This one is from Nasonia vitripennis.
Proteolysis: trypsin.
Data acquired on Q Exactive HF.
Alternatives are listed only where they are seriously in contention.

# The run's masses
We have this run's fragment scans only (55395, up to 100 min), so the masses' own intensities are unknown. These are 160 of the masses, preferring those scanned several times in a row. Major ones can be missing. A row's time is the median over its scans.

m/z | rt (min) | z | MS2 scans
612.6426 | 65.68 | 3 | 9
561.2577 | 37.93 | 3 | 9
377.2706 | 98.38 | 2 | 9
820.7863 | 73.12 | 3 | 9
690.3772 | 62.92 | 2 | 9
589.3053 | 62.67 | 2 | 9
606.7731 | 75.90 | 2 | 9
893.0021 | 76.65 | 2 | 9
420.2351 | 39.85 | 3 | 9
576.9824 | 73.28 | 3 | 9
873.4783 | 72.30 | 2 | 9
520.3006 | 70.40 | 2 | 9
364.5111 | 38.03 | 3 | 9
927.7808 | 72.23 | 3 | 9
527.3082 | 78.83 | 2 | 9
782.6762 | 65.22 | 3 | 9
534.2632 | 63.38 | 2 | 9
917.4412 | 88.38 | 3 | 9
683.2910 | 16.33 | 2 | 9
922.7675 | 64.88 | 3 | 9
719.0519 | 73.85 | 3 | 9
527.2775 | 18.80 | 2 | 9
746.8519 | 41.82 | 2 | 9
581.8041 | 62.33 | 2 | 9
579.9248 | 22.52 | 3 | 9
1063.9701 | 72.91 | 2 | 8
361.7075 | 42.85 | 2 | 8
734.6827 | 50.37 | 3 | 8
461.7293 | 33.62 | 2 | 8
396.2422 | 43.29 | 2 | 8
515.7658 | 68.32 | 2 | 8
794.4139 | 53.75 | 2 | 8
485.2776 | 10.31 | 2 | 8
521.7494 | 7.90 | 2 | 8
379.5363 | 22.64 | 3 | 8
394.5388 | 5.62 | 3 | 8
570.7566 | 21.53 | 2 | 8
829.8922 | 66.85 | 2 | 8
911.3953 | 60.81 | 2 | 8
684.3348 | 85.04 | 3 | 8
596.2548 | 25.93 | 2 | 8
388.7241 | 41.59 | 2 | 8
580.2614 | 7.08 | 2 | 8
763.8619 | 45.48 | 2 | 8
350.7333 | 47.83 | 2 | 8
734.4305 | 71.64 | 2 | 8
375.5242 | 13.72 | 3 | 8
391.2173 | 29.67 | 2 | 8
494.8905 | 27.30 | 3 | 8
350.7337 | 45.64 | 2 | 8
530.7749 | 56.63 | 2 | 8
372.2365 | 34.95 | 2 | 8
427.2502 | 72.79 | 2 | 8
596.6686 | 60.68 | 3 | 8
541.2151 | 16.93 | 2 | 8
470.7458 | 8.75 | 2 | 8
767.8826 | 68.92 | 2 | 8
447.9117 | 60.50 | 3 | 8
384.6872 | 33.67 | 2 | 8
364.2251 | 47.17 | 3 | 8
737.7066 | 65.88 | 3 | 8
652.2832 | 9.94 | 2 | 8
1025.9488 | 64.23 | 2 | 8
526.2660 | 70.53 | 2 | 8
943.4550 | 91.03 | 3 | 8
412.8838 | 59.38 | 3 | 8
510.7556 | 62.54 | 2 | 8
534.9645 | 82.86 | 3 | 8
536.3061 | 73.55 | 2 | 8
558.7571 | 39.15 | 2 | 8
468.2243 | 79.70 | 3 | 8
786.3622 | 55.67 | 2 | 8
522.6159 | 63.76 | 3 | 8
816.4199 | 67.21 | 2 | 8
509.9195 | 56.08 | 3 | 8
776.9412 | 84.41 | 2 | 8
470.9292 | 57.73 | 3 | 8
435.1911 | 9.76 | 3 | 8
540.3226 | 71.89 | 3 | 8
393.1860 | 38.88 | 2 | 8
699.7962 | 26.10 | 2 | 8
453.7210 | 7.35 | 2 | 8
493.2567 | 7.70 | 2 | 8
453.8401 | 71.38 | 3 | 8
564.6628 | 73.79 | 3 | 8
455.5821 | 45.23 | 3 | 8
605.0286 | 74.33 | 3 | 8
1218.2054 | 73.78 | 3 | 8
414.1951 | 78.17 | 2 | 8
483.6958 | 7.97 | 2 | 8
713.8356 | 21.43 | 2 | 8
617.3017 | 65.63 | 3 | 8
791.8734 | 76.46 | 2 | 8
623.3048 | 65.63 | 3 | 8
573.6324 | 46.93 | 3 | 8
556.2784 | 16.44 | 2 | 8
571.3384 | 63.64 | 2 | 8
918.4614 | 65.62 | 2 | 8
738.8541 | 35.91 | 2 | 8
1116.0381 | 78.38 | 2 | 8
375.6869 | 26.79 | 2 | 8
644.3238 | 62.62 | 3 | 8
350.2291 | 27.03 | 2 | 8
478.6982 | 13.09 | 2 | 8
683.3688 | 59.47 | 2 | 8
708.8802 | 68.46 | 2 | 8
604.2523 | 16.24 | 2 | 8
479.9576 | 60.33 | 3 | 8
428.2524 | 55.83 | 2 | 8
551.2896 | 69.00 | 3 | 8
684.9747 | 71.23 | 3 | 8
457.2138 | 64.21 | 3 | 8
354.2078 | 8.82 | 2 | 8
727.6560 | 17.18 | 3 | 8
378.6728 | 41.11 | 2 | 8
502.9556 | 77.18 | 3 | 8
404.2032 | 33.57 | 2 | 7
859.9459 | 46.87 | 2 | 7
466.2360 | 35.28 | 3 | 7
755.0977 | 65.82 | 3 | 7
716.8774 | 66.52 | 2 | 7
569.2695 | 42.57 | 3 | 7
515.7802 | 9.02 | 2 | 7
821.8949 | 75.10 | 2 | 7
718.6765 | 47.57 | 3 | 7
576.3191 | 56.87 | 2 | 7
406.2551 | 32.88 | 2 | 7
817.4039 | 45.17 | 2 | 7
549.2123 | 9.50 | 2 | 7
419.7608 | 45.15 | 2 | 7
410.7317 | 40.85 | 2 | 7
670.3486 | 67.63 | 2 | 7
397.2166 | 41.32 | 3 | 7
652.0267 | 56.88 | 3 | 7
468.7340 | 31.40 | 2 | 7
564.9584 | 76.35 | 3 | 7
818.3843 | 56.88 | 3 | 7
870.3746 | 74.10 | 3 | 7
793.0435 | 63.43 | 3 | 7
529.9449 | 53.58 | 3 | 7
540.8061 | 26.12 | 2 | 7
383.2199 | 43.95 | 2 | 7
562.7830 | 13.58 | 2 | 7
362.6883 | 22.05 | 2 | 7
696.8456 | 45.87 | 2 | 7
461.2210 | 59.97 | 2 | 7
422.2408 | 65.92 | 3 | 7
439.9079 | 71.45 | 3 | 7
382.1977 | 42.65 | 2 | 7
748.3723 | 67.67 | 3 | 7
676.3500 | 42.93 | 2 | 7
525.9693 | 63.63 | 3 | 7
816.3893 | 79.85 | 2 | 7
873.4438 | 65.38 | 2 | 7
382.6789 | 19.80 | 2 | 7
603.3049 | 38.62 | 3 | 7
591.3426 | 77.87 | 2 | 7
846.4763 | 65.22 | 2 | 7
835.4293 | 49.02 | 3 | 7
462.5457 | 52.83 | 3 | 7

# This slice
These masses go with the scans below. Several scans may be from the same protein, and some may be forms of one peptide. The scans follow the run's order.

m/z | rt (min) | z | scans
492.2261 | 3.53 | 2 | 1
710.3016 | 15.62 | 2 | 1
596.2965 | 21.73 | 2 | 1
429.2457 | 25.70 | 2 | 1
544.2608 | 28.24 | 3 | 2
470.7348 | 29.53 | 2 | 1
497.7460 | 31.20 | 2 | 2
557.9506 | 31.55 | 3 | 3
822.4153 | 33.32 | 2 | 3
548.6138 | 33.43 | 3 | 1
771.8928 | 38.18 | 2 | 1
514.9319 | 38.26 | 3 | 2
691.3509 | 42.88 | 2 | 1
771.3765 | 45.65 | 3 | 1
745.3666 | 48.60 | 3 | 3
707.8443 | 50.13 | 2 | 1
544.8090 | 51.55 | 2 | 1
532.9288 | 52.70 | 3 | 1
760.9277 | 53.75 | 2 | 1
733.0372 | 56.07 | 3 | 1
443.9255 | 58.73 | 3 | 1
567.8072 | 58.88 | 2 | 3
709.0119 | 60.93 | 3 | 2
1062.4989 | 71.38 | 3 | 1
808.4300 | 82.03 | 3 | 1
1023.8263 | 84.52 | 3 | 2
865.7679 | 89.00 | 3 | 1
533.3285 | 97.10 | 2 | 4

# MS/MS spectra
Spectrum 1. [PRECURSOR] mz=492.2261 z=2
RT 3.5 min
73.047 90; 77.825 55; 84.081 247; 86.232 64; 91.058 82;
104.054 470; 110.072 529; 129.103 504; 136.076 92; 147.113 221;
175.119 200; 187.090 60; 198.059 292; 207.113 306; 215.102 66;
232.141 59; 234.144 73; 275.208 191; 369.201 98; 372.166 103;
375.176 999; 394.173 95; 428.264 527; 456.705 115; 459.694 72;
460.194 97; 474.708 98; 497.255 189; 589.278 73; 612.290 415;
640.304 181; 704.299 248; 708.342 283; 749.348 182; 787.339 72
Assignments: [(175.119, "y1"), (232.141, "y2"), (369.201, "y3"), (497.255, "y4"), (612.290, "y5"), (749.348, "y6"), (375.176, "y6 2+"), (456.705, "y7 2+"), (372.166, "b3"), (207.113, "a2"), (110.072, "immonium H"), (136.076, "immonium Y")]
Leading candidate: AYHDQHGR (confidence 99%)
Protein: GDP-L-fucose synthase (100116222, A0A7M7G2V0)

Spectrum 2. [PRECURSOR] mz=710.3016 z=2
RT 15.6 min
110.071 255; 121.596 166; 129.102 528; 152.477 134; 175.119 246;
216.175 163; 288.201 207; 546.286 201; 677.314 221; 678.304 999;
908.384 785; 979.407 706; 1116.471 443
Assignments: [(175.119, "y1"), (288.201, "y2"), (546.286, "y4"), (908.384, "y7"), (979.407, "y8"), (1116.471, "y9"), (129.102, "a2"), (678.304, "precursor-CH4SO 2+"), (110.071, "immonium H")]
Leading candidate: GVM[Oxidation]HASC[Carbamidomethyl]DEELR (confidence 99%)
Protein: palmitoyl-protein hydrolase (A0A7M7G4V1)

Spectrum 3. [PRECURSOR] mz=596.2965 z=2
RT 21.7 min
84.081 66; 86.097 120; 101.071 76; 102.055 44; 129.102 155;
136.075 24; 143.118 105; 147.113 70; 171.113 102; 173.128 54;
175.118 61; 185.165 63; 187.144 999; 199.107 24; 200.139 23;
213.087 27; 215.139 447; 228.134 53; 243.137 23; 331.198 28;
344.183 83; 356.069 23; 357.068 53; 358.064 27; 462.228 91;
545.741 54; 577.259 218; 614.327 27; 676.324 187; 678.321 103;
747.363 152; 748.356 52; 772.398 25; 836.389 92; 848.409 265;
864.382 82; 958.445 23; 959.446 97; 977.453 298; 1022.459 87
Assignments: [(147.113, "y1"), (462.228, "y4"), (577.259, "y5"), (676.324, "y6"), (747.363, "y7"), (848.409, "y8"), (977.453, "y9"), (215.139, "b2"), (344.183, "b3"), (958.445, "b9"), (129.102, "y1-H2O"), (959.446, "y9-H2O"), (187.144, "a2"), (143.118, "internal AV-CO"), (171.113, "internal AV"), (84.081, "immonium K-NH3"), (86.097, "immonium L/I"), (102.055, "immonium E")]
Leading candidate: TLETAVDNNSK (confidence 99%)
Protein: Enoyl-CoA delta isomerase 1, mitochondrial (A0A7M7Q8H0)

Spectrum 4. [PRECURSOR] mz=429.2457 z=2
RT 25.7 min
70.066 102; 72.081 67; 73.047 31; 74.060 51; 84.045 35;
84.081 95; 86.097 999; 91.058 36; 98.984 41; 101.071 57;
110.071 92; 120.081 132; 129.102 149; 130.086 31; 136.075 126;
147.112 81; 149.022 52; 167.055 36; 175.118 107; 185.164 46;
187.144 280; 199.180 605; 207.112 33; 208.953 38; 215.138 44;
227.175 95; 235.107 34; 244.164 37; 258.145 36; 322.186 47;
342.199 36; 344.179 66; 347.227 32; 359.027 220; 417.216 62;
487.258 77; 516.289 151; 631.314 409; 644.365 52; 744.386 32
Assignments: [(175.118, "y1"), (417.216, "y3"), (516.289, "y4"), (631.314, "y5"), (744.386, "y6"), (227.175, "b2"), (342.199, "b3"), (199.180, "a2"), (72.081, "immonium V"), (84.045, "immonium Q-NH3"), (86.097, "immonium L/I"), (101.071, "immonium Q")]
Leading candidate: LIDVQNR (confidence 95%)
Protein: GDP-L-fucose synthase (100116222, A0A7M7G2V0)

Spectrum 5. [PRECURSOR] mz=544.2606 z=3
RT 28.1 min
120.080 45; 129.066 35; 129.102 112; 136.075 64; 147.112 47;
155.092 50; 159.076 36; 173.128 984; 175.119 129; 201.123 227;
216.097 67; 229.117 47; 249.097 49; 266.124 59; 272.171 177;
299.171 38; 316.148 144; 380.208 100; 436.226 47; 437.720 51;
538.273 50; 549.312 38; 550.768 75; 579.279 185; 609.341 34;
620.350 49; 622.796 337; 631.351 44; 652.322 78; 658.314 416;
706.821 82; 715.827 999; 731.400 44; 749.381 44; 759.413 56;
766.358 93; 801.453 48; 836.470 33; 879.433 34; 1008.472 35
Assignments: [(175.119, "y1"), (759.413, "y6"), (380.208, "y6 2+"), (437.720, "y7 2+"), (550.768, "y9 2+"), (579.279, "y10 2+"), (622.796, "y11 2+"), (658.314, "y12 2+"), (715.827, "y13 2+"), (201.123, "b2"), (316.148, "b3"), (706.821, "y13-H2O 2+"), (173.128, "a2"), (159.076, "internal AS"), (216.097, "internal ASG"), (229.117, "internal LD")]
Leading candidate: SLDASGPEDEEGIRR (confidence 99%)
Protein: palmitoyl-protein hydrolase (A0A7M7G4V1)
Further peaks fit a co-eluting peptide: HQAVLAEINNHEPR (3+), giving b2 266.124, y2 272.171, b4 436.226, y4 538.273, b5 549.312, b6 620.350, y6 766.358

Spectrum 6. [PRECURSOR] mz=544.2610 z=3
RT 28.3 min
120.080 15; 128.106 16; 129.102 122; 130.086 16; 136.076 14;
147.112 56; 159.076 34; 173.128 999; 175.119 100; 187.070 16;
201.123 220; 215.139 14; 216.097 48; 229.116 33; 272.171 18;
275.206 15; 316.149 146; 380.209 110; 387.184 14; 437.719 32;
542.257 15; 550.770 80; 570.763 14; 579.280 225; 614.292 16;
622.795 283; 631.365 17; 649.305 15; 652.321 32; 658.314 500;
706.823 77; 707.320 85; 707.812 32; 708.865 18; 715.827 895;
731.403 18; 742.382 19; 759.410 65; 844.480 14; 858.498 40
Same precursor as scan 5 and at about the same time. The peaks in common include that scan's y6, y6 2+, y7 2+, y9 2+, y10 2+, y11 2+, y12 2+ and y13 2+.
Assignments: [(175.119, "y1"), (759.410, "y6"), (380.209, "y6 2+"), (437.719, "y7 2+"), (550.770, "y9 2+"), (579.280, "y10 2+"), (622.795, "y11 2+"), (658.314, "y12 2+"), (715.827, "y13 2+"), (201.123, "b2"), (316.149, "b3"), (387.184, "b4"), (742.382, "y6-NH3"), (542.257, "y9-NH3 2+"), (570.763, "y10-NH3 2+"), (649.305, "y12-H2O 2+"), (706.823, "y13-H2O 2+"), (707.320, "y13-NH3 2+"), (173.128, "a2"), (159.076, "internal AS"), (187.070, "internal DA"), (216.097, "internal ASG"), (229.116, "internal LD")]
Leading candidate: SLDASGPEDEEGIRR (confidence 99%)
Protein: palmitoyl-protein hydrolase (A0A7M7G4V1)

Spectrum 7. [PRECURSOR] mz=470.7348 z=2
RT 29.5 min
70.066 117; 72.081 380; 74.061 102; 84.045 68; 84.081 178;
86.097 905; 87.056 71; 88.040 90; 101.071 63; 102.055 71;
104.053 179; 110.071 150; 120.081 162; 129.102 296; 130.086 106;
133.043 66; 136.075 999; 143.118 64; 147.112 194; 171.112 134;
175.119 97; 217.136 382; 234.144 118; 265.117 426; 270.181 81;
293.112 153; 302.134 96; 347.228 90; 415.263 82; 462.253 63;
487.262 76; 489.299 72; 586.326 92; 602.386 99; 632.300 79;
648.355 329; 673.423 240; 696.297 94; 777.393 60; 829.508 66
Assignments: [(147.112, "y1"), (234.144, "y2"), (347.228, "y3"), (462.253, "y4"), (648.355, "y6"), (777.393, "y7"), (293.112, "b2"), (129.102, "y1-H2O"), (130.086, "y1-NH3"), (265.117, "a2"), (302.134, "internal SVD"), (72.081, "immonium V"), (84.045, "immonium E-H2O"), (84.081, "immonium K-NH3"), (86.097, "immonium L/I"), (88.040, "immonium D"), (102.055, "immonium E"), (136.075, "immonium Y")]
Leading candidate: YESVDLSK (confidence 99%)
Protein: Sepiapterin reductase (A0A7M7GBY9)

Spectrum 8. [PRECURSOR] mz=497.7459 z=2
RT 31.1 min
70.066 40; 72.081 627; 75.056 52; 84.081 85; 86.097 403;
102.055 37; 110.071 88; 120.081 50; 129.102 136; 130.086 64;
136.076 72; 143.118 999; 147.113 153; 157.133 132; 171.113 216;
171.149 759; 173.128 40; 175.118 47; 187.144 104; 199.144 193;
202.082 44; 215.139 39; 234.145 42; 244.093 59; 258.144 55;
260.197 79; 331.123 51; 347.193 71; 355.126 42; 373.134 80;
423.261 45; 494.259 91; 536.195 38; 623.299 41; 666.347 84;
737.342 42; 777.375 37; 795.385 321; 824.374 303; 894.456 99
Assignments: [(147.113, "y1"), (347.193, "y3"), (494.259, "y4"), (623.299, "y5"), (737.342, "y6"), (824.374, "y7"), (171.113, "b2"), (258.144, "b3"), (129.102, "y1-H2O"), (130.086, "y1-NH3"), (143.118, "a2"), (202.082, "internal SN"), (244.093, "internal NE"), (331.123, "internal SNE"), (84.081, "immonium K-NH3"), (86.097, "immonium L/I"), (102.055, "immonium E"), (120.081, "immonium F")]
Leading candidate: GISNEFAEK (confidence 99%)
Protein: Complement component 1 Q subcomponent-binding protein, mitochondrial (100117685, A0A7M7LUB5)
Further peaks fit a co-eluting peptide: VVENEYLK (2+), giving b2 199.144, y2 260.197, y3 423.261, y5 666.347, y6 795.385, y7 894.456

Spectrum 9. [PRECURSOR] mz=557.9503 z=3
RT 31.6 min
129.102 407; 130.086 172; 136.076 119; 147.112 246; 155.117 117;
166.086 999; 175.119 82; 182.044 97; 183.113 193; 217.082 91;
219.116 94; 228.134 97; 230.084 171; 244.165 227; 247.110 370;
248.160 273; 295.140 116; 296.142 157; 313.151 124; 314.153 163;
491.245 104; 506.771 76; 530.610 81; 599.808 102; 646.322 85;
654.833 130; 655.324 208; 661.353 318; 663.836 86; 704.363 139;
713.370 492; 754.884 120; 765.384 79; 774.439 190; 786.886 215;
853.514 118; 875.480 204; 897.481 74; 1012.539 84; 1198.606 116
Assignments: [(147.112, "y1"), (248.160, "y2"), (491.245, "y4"), (661.353, "y6"), (774.439, "y7"), (875.480, "y8"), (1012.539, "y9"), (506.771, "y9 2+"), (1198.606, "y11"), (599.808, "y11 2+"), (663.836, "y12 2+"), (713.370, "y13 2+"), (786.886, "y14 2+"), (247.110, "b2"), (129.102, "y1-H2O"), (130.086, "y1-NH3"), (654.833, "y12-H2O 2+"), (655.324, "y12-NH3 2+"), (704.363, "y13-H2O 2+"), (754.884, "y14-CH4SO 2+"), (183.113, "b2-CH4SO"), (219.116, "a2"), (228.134, "internal VQ")]
Leading candidate: VM[Oxidation]VQGEHTIGLNETK (confidence 99%)
Protein: Enoyl-CoA delta isomerase 1, mitochondrial (A0A7M7Q8H0)

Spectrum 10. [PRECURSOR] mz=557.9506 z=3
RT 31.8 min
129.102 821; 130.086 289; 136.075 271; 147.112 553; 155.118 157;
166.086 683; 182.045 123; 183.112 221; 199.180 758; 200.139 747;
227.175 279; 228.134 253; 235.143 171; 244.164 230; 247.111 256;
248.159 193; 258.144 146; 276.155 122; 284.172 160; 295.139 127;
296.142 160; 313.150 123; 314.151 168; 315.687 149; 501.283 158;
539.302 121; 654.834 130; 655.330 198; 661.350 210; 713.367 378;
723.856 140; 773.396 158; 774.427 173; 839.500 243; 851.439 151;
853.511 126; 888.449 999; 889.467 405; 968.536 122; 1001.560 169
Same precursor as scan 9 and at about the same time. Recurring here: scan 9's b2, y1, y2, y6, y7 and y13 2+.
Assignments: [(147.112, "y1"), (248.159, "y2"), (661.350, "y6"), (774.427, "y7"), (713.367, "y13 2+"), (247.111, "b2"), (129.102, "y1-H2O"), (130.086, "y1-NH3"), (654.834, "y12-H2O 2+"), (183.112, "b2-CH4SO"), (655.330, "y12-H2O 2+ isotope")]
Leading candidate: VM[Oxidation]VQGEHTIGLNETK (confidence 90%)
Protein: Enoyl-CoA delta isomerase 1, mitochondrial (A0A7M7Q8H0)

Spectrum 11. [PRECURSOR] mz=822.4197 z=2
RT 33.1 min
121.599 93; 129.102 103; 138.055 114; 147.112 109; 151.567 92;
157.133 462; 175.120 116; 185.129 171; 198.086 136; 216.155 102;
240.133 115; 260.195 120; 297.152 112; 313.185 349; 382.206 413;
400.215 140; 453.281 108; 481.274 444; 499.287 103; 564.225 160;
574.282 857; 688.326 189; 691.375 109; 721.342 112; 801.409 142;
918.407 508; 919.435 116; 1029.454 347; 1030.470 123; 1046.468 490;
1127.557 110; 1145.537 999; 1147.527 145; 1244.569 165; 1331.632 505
Assignments: [(147.112, "y1"), (574.282, "y5"), (688.326, "y6"), (918.407, "y8"), (1046.468, "y9"), (1145.537, "y10"), (1331.632, "y12"), (185.129, "b2"), (313.185, "b3"), (400.215, "b4"), (499.287, "b5"), (129.102, "y1-H2O"), (1029.454, "y9-NH3"), (721.342, "y13-H2O 2+"), (382.206, "b4-H2O"), (481.274, "b5-H2O"), (157.133, "a2")]
Leading candidate: AIQSVVQTENPSNEK (confidence 99%)
Protein: GDP-L-fucose synthase (100116222, A0A7M7G2V0)

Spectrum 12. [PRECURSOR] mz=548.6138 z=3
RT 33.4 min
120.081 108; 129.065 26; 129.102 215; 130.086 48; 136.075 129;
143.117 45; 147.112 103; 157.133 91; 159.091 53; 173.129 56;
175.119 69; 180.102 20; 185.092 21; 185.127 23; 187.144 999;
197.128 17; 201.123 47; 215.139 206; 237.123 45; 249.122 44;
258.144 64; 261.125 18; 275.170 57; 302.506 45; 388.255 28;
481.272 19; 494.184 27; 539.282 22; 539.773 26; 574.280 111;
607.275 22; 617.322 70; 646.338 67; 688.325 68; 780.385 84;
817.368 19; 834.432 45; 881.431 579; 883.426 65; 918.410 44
Same neutral mass as scan 11, at another charge and at about the same time. Shared peaks include scan 11's b2, y1, y5, y6 and y8.
Assignments: [(147.112, "y1"), (574.280, "y5"), (688.325, "y6"), (817.368, "y7"), (918.410, "y8"), (185.127, "b2"), (129.102, "y1-H2O"), (130.086, "y1-NH3"), (258.144, "y2-H2O"), (481.272, "b5-H2O"), (157.133, "a2")]
Leading candidate: AIQSVVQTENPSNEK (confidence 90%)
Protein: GDP-L-fucose synthase (100116222, A0A7M7G2V0)
Further peaks fit a co-eluting peptide: TITYNDIQK (2+), giving b2 215.139, y2 275.170, y3 388.255, y5 617.322, y6 780.385, y7 881.431

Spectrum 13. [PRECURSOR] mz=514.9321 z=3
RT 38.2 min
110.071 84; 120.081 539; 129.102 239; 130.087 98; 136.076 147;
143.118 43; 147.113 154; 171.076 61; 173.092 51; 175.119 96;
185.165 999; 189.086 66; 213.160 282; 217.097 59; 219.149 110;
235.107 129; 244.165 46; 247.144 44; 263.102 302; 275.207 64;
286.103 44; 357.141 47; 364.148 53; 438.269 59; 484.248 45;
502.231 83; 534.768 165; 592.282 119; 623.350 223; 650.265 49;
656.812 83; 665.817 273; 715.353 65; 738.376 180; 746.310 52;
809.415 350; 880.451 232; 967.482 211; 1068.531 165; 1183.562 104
Assignments: [(147.113, "y1"), (275.207, "y2"), (438.269, "y3"), (623.350, "y5"), (738.376, "y6"), (809.415, "y7"), (880.451, "y8"), (967.482, "y9"), (484.248, "y9 2+"), (1068.531, "y10"), (534.768, "y10 2+"), (1183.562, "y11"), (592.282, "y11 2+"), (665.817, "y12 2+"), (715.353, "y13 2+"), (213.160, "b2"), (129.102, "y1-H2O"), (130.087, "y1-NH3"), (656.812, "y12-H2O 2+"), (185.165, "a2"), (171.076, "internal TS-H2O"), (189.086, "internal TS"), (219.149, "internal VF-CO"), (235.107, "internal FD-CO"), (247.144, "internal VF"), (263.102, "internal FD"), (364.148, "internal FDT"), (120.081, "immonium F"), (136.076, "immonium Y")]
Leading candidate: IVFDTSAADGQYKK (confidence 99%)
Protein: GDP-L-fucose synthase (100116222, A0A7M7G2V0)

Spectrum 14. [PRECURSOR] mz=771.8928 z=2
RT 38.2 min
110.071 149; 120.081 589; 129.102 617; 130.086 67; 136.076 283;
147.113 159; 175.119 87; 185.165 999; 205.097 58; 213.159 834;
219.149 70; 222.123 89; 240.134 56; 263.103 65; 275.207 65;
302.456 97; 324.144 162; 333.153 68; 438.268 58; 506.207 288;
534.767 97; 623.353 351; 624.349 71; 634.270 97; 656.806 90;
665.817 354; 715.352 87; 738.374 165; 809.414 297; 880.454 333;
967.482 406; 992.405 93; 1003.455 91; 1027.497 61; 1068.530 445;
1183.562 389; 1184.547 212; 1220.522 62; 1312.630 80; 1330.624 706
Same neutral mass as scan 13, in a different charge state and at about the same time. Shared peaks include scan 13's y7, y8, y9, y10, y10 2+, y11, y12 2+ and y13 2+.
Assignments: [(147.113, "y1"), (275.207, "y2"), (438.268, "y3"), (623.353, "y5"), (738.374, "y6"), (809.414, "y7"), (880.454, "y8"), (967.482, "y9"), (1068.530, "y10"), (534.767, "y10 2+"), (1183.562, "y11"), (1330.624, "y12"), (665.817, "y12 2+"), (715.352, "y13 2+"), (213.159, "b2"), (129.102, "y1-H2O"), (130.086, "y1-NH3"), (656.806, "y12-H2O 2+"), (185.165, "a2"), (263.103, "internal FD"), (120.081, "immonium F"), (136.076, "immonium Y")]
Leading candidate: IVFDTSAADGQYKK (confidence 99%)
Protein: GDP-L-fucose synthase (100116222, A0A7M7G2V0)

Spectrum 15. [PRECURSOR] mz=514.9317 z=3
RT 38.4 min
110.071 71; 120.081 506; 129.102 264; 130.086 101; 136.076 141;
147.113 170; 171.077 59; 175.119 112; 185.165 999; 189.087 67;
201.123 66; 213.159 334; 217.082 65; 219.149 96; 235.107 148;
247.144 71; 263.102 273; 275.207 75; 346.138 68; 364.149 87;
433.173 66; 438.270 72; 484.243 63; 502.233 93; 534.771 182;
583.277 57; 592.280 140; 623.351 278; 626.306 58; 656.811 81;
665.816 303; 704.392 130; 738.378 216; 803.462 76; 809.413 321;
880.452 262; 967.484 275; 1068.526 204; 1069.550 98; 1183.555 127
Same precursor as scan 13 and at about the same time. Recurring here: scan 13's y8, y9, y9 2+, y10, y10 2+, y11, y11 2+ and y12 2+.
Assignments: [(147.113, "y1"), (275.207, "y2"), (438.270, "y3"), (623.351, "y5"), (738.378, "y6"), (809.413, "y7"), (880.452, "y8"), (967.484, "y9"), (484.243, "y9 2+"), (1068.526, "y10"), (534.771, "y10 2+"), (1183.555, "y11"), (592.280, "y11 2+"), (665.816, "y12 2+"), (213.159, "b2"), (129.102, "y1-H2O"), (130.086, "y1-NH3"), (583.277, "y11-H2O 2+"), (656.811, "y12-H2O 2+"), (185.165, "a2"), (171.077, "internal TS-H2O"), (189.087, "internal TS"), (217.082, "internal DT"), (219.149, "internal VF-CO"), (235.107, "internal FD-CO"), (247.144, "internal VF"), (263.102, "internal FD"), (346.138, "internal FDT-H2O"), (364.149, "internal FDT"), (120.081, "immonium F"), (136.076, "immonium Y")]
Leading candidate: IVFDTSAADGQYKK (confidence 99%)
Protein: GDP-L-fucose synthase (100116222, A0A7M7G2V0)

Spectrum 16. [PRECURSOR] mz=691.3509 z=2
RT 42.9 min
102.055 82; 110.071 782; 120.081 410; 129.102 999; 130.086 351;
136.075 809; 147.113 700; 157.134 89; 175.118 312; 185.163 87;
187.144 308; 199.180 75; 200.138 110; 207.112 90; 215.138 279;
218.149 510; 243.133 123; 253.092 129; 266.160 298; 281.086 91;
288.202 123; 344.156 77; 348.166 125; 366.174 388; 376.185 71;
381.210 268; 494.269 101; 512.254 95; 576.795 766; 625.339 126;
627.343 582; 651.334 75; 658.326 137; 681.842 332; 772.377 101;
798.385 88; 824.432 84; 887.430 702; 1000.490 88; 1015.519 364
Assignments: none
Leading candidate: unknown
Some peaks fit a peptide that may have been co-isolated: LDHKFDLMYAK (2+), giving y1 147.113, y2 218.149, b3 366.174, y3 381.210, b4 494.269, y4 512.254, y5 625.339, y7 887.430, b8 1000.490

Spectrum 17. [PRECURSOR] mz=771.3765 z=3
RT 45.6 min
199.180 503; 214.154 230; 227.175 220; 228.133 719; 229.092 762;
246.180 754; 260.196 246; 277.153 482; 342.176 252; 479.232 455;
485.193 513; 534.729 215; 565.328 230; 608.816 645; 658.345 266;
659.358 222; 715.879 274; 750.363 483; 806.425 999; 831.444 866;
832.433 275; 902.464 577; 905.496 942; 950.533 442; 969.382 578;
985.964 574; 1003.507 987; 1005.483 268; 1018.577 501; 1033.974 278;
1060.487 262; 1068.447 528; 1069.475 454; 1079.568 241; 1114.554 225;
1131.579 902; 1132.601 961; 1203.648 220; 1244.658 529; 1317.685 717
Assignments: [(246.180, "y2"), (565.328, "y5"), (831.444, "y7"), (902.464, "y8"), (1003.507, "y9"), (1131.579, "y10"), (1244.658, "y11"), (985.964, "y17 2+"), (229.092, "b2"), (342.176, "b3"), (479.232, "b4"), (969.382, "b8"), (485.193, "b8 2+"), (1068.447, "b9"), (534.729, "b9 2+"), (1033.974, "b18 2+"), (1114.554, "y10-NH3"), (228.133, "internal NL")]
Leading candidate: NNLHM[Oxidation]NDNVLQTAHEYGVVK (confidence 99%)
Protein: GDP-L-fucose synthase (100116222, A0A7M7G2V0)

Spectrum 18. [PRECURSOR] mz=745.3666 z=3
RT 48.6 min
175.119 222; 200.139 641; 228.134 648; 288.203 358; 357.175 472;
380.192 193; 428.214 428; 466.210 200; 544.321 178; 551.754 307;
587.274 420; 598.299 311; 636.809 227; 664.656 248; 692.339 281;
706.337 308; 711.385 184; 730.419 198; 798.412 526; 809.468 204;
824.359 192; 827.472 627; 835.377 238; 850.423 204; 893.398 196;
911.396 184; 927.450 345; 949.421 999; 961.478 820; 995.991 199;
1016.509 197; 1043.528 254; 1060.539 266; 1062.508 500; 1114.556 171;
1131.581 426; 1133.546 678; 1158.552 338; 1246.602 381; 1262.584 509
Assignments: none
Leading candidate: none found
Some peaks fit a peptide that may have been co-isolated: LEHGYLHHDAVYSIYYPR (3+), giving y1 175.119, b3 380.192, y4 598.299, y5 711.385, y6 798.412, b7 850.423, y7 961.478, y9 1131.581, y10 1246.602

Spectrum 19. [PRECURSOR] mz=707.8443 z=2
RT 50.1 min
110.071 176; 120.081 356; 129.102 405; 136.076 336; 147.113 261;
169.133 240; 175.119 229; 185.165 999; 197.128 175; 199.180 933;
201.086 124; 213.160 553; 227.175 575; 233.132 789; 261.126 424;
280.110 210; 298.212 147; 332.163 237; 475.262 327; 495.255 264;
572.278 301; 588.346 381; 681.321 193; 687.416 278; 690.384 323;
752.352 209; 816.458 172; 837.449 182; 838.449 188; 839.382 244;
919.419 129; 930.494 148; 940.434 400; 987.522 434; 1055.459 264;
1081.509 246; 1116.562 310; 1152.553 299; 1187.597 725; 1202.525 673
Compared with scan 14, this peptide measures about 128.10 Da lighter. The peaks in common include scan 14's b2 and y1. Moved by the same mass: that scan's y5 to 495.255 (y4 here), y7 to 681.321 (y6 here), y8 to 752.352 (y7 here), y9 to 839.382 (y8 here), y10 to 940.434 (y9 here).
Assignments: [(147.113, "y1"), (495.255, "y4"), (681.321, "y6"), (752.352, "y7"), (839.382, "y8"), (940.434, "y9"), (1055.459, "y10"), (1202.525, "y11"), (213.160, "b2"), (475.262, "b4"), (129.102, "y1-H2O"), (332.163, "y6-H2O 2+"), (185.165, "a2"), (120.081, "immonium F"), (136.076, "immonium Y")]
Leading candidate: IVFDTSAADGQYK (confidence 99%)
Protein: GDP-L-fucose synthase (100116222, A0A7M7G2V0)
Further peaks fit a co-eluting peptide: LIAEGNEVISNVR (2+), giving y1 175.119, b2 227.175, b3 298.212, y5 588.346, y6 687.416, y7 816.458, y8 930.494, y9 987.522, y10 1116.562, y11 1187.597

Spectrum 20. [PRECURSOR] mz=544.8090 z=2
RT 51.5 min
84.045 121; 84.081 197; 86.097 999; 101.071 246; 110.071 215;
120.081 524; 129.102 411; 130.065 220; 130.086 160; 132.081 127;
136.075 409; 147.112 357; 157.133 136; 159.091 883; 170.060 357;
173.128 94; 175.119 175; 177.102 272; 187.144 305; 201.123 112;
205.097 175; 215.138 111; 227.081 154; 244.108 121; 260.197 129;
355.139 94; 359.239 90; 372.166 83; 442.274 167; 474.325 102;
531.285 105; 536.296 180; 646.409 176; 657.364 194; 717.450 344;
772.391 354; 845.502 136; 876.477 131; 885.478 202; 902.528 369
Assignments: [(147.112, "y1"), (260.197, "y2"), (474.325, "y4"), (646.409, "y6"), (717.450, "y7"), (845.502, "y8"), (902.528, "y9"), (244.108, "b2"), (372.166, "b3"), (129.102, "y1-H2O"), (130.086, "y1-NH3"), (355.139, "b3-NH3"), (536.296, "precursor-NH3 2+"), (187.144, "internal TL-CO"), (215.138, "internal TL"), (84.045, "immonium Q-NH3"), (84.081, "immonium K-NH3"), (86.097, "immonium L/I"), (101.071, "immonium Q"), (159.091, "immonium W")]
Leading candidate: WGQATATLLK (confidence 99%)
Protein: palmitoyl-protein hydrolase (A0A7M7G4V1)

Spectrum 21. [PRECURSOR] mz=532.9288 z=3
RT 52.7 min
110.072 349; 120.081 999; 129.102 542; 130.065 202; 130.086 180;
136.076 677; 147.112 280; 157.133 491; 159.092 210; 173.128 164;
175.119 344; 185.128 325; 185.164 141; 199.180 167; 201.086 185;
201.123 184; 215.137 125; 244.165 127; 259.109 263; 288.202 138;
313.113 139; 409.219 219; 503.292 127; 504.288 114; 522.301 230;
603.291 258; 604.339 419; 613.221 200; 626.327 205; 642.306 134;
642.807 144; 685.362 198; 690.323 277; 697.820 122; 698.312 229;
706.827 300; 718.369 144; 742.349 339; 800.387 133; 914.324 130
Assignments: none
Leading candidate: not identified

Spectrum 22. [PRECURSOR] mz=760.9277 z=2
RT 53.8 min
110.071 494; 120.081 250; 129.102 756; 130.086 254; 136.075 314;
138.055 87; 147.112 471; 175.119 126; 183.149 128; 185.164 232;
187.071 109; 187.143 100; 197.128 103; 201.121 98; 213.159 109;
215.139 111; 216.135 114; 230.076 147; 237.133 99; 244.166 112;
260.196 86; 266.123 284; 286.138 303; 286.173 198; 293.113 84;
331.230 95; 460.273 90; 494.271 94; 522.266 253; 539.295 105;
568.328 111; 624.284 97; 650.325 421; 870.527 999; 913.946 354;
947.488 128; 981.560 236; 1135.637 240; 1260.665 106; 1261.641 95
Assignments: [(147.112, "y1"), (260.196, "y2"), (331.230, "y3"), (460.273, "y4"), (870.527, "y8"), (1135.637, "y10"), (568.328, "y10 2+"), (187.071, "b2"), (286.138, "b3"), (522.266, "b5"), (650.325, "b6"), (947.488, "b9"), (1260.665, "b12"), (129.102, "y1-H2O"), (130.086, "y1-NH3"), (981.560, "y9-NH3"), (494.271, "a5"), (201.121, "internal SL"), (237.133, "internal VH"), (266.123, "internal HQ"), (110.071, "immonium H")]
Leading candidate: GEVVHQPSLIEALK with an M+1 precursor (confidence 99%)
Protein: Glyoxylate reductase/hydroxypyruvate reductase (A0A7M7LR87)

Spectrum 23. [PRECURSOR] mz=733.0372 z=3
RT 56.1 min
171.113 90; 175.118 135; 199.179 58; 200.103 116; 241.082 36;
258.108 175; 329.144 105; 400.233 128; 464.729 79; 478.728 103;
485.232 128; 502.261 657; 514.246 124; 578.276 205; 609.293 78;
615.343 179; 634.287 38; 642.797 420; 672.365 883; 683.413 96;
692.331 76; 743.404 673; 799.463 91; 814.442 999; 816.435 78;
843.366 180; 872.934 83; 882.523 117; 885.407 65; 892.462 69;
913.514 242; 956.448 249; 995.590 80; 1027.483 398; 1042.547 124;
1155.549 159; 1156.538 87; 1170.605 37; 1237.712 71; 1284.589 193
Assignments: [(175.118, "y1"), (502.261, "y4"), (615.343, "y5"), (672.365, "y6"), (743.404, "y7"), (814.442, "y8"), (913.514, "y9"), (1042.547, "y10"), (1170.605, "y11"), (609.293, "b6"), (843.366, "b8"), (956.448, "b9"), (478.728, "b9 2+"), (1027.483, "b10"), (514.246, "b10 2+"), (1155.549, "b11"), (578.276, "b11 2+"), (1284.589, "b12"), (642.797, "b12 2+"), (692.331, "b13 2+"), (485.232, "y4-NH3"), (634.287, "b12-NH3 2+"), (171.113, "internal VA"), (200.103, "internal AQ"), (258.108, "internal QE"), (329.144, "internal AQE")]
Leading candidate: AAETVHSM[Oxidation]IAQEVAAGIPTER (confidence 99%)
Protein: palmitoyl-protein hydrolase (A0A7M7G4V1)

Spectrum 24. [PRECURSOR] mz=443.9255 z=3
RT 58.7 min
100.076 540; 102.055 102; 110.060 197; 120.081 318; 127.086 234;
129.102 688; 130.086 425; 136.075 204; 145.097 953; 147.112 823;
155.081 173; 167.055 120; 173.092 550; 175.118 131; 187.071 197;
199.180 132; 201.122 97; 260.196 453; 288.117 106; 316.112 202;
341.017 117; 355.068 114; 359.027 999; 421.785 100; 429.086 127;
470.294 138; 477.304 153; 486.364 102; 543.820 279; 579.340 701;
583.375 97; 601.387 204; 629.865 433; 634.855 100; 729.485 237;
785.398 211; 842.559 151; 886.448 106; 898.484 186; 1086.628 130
Assignments: [(147.112, "y1"), (260.196, "y2"), (486.364, "y4"), (601.387, "y5"), (729.485, "y6"), (842.559, "y7"), (421.785, "y7 2+"), (1086.628, "y9"), (543.820, "y9 2+"), (579.340, "y10 2+"), (629.865, "y11 2+"), (173.092, "b2"), (129.102, "y1-H2O"), (130.086, "y1-NH3"), (583.375, "y5-H2O"), (477.304, "y8-H2O 2+"), (155.081, "b2-H2O"), (145.097, "a2"), (187.071, "internal AD"), (288.117, "internal TAD"), (316.112, "internal ADE"), (470.294, "internal LKDI"), (102.055, "immonium E")]
Leading candidate: ATADELKDIIIK (confidence 99%)
Protein: Sepiapterin reductase (A0A7M7GBY9)

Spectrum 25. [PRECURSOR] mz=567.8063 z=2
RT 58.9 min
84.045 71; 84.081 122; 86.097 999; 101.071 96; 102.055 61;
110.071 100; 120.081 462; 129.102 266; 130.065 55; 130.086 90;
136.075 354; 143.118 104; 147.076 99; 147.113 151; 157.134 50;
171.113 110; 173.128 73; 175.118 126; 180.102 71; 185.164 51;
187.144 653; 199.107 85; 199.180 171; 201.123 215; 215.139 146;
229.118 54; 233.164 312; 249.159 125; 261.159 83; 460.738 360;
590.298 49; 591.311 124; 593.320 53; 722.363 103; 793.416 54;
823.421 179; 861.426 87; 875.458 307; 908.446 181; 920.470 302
Assignments: [(147.113, "y1"), (593.320, "y5"), (722.363, "y6"), (823.421, "y7"), (920.470, "y8"), (460.738, "y8 2+"), (215.139, "b2"), (129.102, "y1-H2O"), (130.086, "y1-NH3"), (187.144, "a2"), (171.113, "internal PT-CO"), (199.107, "internal PT"), (84.045, "immonium E-H2O"), (84.081, "immonium K-NH3"), (86.097, "immonium L/I"), (102.055, "immonium E"), (120.081, "immonium F")]
Leading candidate: TIPTELEGFK (confidence 99%)
Protein: Complement component 1 Q subcomponent-binding protein, mitochondrial (100117685, A0A7M7LUB5)

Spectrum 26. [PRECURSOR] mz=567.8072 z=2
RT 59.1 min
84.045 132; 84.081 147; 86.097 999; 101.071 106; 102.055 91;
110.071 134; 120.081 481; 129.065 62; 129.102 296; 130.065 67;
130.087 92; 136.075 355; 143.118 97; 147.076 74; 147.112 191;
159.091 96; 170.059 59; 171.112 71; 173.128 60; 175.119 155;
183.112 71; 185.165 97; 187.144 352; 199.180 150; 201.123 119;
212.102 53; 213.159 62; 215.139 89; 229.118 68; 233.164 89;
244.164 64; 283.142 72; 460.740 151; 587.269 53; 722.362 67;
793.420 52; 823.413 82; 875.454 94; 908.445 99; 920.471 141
The same precursor as scan 25 and at about the same time. The peaks in common include scan 25's b2, y1, y6, y7, y8 and y8 2+.
Assignments: [(147.112, "y1"), (722.362, "y6"), (823.413, "y7"), (920.471, "y8"), (460.740, "y8 2+"), (215.139, "b2"), (129.102, "y1-H2O"), (130.087, "y1-NH3"), (187.144, "a2"), (84.045, "immonium E-H2O"), (84.081, "immonium K-NH3"), (86.097, "immonium L/I"), (102.055, "immonium E"), (120.081, "immonium F")]
Leading candidate: TIPTELEGFK (confidence 90%)
Protein: Complement component 1 Q subcomponent-binding protein, mitochondrial (100117685, A0A7M7LUB5)

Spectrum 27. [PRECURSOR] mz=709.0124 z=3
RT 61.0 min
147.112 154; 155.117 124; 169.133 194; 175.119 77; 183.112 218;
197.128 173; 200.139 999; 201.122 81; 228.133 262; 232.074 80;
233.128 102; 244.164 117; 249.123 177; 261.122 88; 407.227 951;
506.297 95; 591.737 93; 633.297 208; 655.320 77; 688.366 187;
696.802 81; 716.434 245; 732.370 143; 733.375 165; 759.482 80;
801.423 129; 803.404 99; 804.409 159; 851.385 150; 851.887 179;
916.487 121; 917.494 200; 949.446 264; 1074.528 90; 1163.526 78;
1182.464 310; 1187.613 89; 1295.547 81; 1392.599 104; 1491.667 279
Assignments: [(147.112, "y1"), (407.227, "y3"), (506.297, "y4"), (716.434, "y6"), (1163.526, "y10"), (851.385, "y14 2+"), (949.446, "y16 2+"), (633.297, "y16 3+"), (228.133, "b2"), (200.139, "a2"), (169.133, "internal PV-CO"), (197.128, "internal PV"), (233.128, "internal PY-CO"), (261.122, "internal PY"), (851.887, "y14 2+ isotope")]
Leading candidate: NIPVLQC[Carbamidomethyl]HGDC[Carbamidomethyl]DPIVPYK (confidence 90%)
Protein: palmitoyl-protein hydrolase (A0A7M7G4V1)

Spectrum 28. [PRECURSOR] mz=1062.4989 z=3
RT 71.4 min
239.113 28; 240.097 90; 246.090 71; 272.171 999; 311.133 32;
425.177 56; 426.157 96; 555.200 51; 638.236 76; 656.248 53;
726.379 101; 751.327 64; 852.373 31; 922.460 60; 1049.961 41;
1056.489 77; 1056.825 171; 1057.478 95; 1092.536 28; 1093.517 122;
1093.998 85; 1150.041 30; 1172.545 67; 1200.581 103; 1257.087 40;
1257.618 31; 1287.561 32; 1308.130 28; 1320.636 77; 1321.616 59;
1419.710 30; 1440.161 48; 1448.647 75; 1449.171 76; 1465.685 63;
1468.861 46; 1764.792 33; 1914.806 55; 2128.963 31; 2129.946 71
Assignments: [(272.171, "y2"), (726.379, "y6"), (1172.545, "y10"), (1287.561, "y11"), (1093.517, "y19 2+"), (1150.041, "y20 2+"), (1200.581, "y21 2+"), (1257.087, "y22 2+"), (239.113, "b2-H2O"), (240.097, "b2-NH3"), (311.133, "b3-NH3"), (425.177, "b4-H2O"), (426.157, "b4-NH3"), (555.200, "b5-NH3"), (656.248, "b6-NH3"), (1448.647, "b26-H2O 2+"), (1449.171, "b26-NH3 2+"), (1056.489, "precursor-H2O 3+"), (1056.825, "precursor-NH3 3+")]
Leading candidate: QQADETITISFNVNHTVDTESEPEIDPR (confidence 90%)
Protein: Complement component 1 Q subcomponent-binding protein, mitochondrial (100117685, A0A7M7LUB5)

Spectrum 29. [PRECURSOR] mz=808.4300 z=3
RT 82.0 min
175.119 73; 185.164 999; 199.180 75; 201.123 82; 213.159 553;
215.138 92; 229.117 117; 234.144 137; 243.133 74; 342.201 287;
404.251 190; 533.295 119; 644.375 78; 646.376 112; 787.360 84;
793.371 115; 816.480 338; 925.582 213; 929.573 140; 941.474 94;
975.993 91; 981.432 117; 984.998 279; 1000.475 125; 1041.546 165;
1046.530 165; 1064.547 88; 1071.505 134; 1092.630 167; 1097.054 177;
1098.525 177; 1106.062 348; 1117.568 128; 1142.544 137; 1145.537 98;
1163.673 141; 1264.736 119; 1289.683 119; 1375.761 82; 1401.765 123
Assignments: [(234.144, "y2"), (404.251, "y4"), (533.295, "y5"), (646.376, "y6"), (816.480, "y8"), (929.573, "y9"), (1092.630, "y10"), (1163.673, "y11"), (1401.765, "y13"), (941.474, "y17 2+"), (984.998, "y18 2+"), (1041.546, "y19 2+"), (1106.062, "y20 2+"), (213.159, "b2"), (342.201, "b3"), (975.993, "y18-H2O 2+"), (1097.054, "y20-H2O 2+"), (185.164, "a2"), (201.123, "internal LS"), (215.138, "internal EL-CO"), (229.117, "internal VE"), (243.133, "internal EL")]
Leading candidate: LVELSTSYEHTAYIGLLEGLSK (confidence 99%)
Protein: Complement component 1 Q subcomponent-binding protein, mitochondrial (100117685, A0A7M7LUB5)

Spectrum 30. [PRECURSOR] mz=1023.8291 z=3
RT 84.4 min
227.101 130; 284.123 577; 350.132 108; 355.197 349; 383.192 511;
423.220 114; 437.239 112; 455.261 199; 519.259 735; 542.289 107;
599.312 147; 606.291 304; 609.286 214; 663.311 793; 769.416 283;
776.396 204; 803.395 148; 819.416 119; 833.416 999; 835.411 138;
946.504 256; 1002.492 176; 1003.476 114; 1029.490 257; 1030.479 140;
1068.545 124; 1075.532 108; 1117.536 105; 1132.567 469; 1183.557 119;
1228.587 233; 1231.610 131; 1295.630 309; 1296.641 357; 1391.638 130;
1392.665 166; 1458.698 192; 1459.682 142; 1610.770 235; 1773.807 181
Assignments: none
Leading candidate: unassigned

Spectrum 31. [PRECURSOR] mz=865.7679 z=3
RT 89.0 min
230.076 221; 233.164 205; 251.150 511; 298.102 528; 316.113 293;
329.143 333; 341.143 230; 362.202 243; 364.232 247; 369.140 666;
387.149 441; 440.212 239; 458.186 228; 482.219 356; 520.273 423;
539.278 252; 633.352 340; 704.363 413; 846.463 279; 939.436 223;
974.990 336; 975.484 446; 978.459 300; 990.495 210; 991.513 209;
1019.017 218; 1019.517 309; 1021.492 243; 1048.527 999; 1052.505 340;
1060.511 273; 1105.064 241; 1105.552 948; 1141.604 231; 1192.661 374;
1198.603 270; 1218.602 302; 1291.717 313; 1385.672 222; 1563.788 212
Assignments: [(362.202, "y4"), (520.273, "y6"), (633.352, "y7"), (990.495, "y10"), (1218.602, "y12"), (974.990, "y18 2+"), (1048.527, "y19 2+"), (1105.064, "y20 2+"), (316.113, "b3"), (387.149, "b4"), (298.102, "b3-H2O"), (369.140, "b4-H2O"), (482.219, "b5-H2O"), (975.484, "y18 2+ isotope")]
Leading candidate: EADAIFC[Carbamidomethyl]LLTDKIDEEVLSAAGSK (confidence 90%)
Protein: Glyoxylate reductase/hydroxypyruvate reductase (A0A7M7LR87)
Further peaks fit a co-eluting peptide: DPNIVYVLIPFDTPK (2+), giving b4 440.212, b5 539.278, y10 1192.661, y11 1291.717

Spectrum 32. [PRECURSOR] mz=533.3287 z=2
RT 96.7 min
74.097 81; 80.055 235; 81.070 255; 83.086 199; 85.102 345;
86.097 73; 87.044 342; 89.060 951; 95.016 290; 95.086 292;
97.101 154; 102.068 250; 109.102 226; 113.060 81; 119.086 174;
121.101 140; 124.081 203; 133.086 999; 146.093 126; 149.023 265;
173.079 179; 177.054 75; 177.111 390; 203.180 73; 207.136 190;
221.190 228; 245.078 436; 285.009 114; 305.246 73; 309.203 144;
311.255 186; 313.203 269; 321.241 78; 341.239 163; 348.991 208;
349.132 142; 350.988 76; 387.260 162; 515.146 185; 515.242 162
Assignments: none
Leading candidate: no reliable match

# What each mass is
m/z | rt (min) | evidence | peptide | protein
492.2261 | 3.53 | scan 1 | AYHDQHGR | GDP-L-fucose synthase (A0A7M7G2V0)
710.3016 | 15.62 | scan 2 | GVM[Oxidation]HASC[Carbamidomethyl]DEELR | palmitoyl-protein hydrolase (A0A7M7G4V1)
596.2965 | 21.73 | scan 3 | TLETAVDNNSK | Enoyl-CoA delta isomerase 1, mitochondrial (A0A7M7Q8H0)
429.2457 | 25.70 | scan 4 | LIDVQNR | GDP-L-fucose synthase (A0A7M7G2V0)
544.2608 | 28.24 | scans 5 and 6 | SLDASGPEDEEGIRR | palmitoyl-protein hydrolase (A0A7M7G4V1)
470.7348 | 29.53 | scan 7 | YESVDLSK | Sepiapterin reductase (A0A7M7GBY9)
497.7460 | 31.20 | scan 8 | GISNEFAEK | Complement component 1 Q subcomponent-binding protein, mitochondrial (A0A7M7LUB5)
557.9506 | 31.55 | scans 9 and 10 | VM[Oxidation]VQGEHTIGLNETK | Enoyl-CoA delta isomerase 1, mitochondrial (A0A7M7Q8H0)
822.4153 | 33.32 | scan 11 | AIQSVVQTENPSNEK | GDP-L-fucose synthase (A0A7M7G2V0)
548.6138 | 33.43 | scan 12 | AIQSVVQTENPSNEK | GDP-L-fucose synthase (A0A7M7G2V0)
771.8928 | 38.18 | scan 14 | IVFDTSAADGQYKK | GDP-L-fucose synthase (A0A7M7G2V0)
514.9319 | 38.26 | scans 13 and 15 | IVFDTSAADGQYKK | GDP-L-fucose synthase (A0A7M7G2V0)
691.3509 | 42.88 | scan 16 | no label | -
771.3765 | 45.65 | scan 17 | NNLHM[Oxidation]NDNVLQTAHEYGVVK | GDP-L-fucose synthase (A0A7M7G2V0)
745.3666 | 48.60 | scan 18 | no label | -
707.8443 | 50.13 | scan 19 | IVFDTSAADGQYK | GDP-L-fucose synthase (A0A7M7G2V0)
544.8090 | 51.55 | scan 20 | WGQATATLLK | palmitoyl-protein hydrolase (A0A7M7G4V1)
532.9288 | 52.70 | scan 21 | no label | -
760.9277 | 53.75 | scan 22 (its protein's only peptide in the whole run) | GEVVHQPSLIEALK with an M+1 precursor | Glyoxylate reductase/hydroxypyruvate reductase (A0A7M7LR87) (rests on one peptide)
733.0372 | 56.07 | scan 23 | AAETVHSM[Oxidation]IAQEVAAGIPTER | palmitoyl-protein hydrolase (A0A7M7G4V1)
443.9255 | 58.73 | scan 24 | ATADELKDIIIK | Sepiapterin reductase (A0A7M7GBY9)
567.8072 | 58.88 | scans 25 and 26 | TIPTELEGFK | Complement component 1 Q subcomponent-binding protein, mitochondrial (A0A7M7LUB5)
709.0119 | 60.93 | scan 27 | NIPVLQC[Carbamidomethyl]HGDC[Carbamidomethyl]DPIVPYK | palmitoyl-protein hydrolase (A0A7M7G4V1)
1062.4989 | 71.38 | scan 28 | QQADETITISFNVNHTVDTESEPEIDPR | Complement component 1 Q subcomponent-binding protein, mitochondrial (A0A7M7LUB5)
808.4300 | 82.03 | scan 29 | LVELSTSYEHTAYIGLLEGLSK | Complement component 1 Q subcomponent-binding protein, mitochondrial (A0A7M7LUB5)
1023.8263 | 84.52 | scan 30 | no label | -
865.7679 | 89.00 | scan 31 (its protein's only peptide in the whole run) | EADAIFC[Carbamidomethyl]LLTDKIDEEVLSAAGSK | Glyoxylate reductase/hydroxypyruvate reductase (A0A7M7LR87) (rests on one peptide)
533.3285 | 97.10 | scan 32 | no label | -

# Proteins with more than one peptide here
- Scans 1, 4, 11, 12, 13, 14, 15, 17 and 19: 6 peptides of GDP-L-fucose synthase (100116222, A0A7M7G2V0). These scans cover residues 19-33, 85-104, 145-159 and 269-282 of its 321 residues.
- Scans 2, 5, 6, 20, 23 and 27: 5 peptides of palmitoyl-protein hydrolase (A0A7M7G4V1). These scans cover residues 83-118, 167-194 and 207-218 of its 230 residues.
- Scans 3, 9 and 10: 2 peptides of Enoyl-CoA delta isomerase 1, mitochondrial (A0A7M7Q8H0). These scans cover residues 89-99 and 172-186 of its 309 residues.
- Scans 7 and 24: 2 peptides of Sepiapterin reductase (A0A7M7GBY9). These scans cover residues 64-83 of its 262 residues.
- Scans 8, 25, 26, 28 and 29: 4 peptides of Complement component 1 Q subcomponent-binding protein, mitochondrial (100117685, A0A7M7LUB5). These scans cover residues 95-104, 117-144 and 233-263 of its 267 residues.
- Scans 22 and 31: 2 peptides of Glyoxylate reductase/hydroxypyruvate reductase (A0A7M7LR87). These scans cover residues 87-110 and 281-294 of its 365 residues.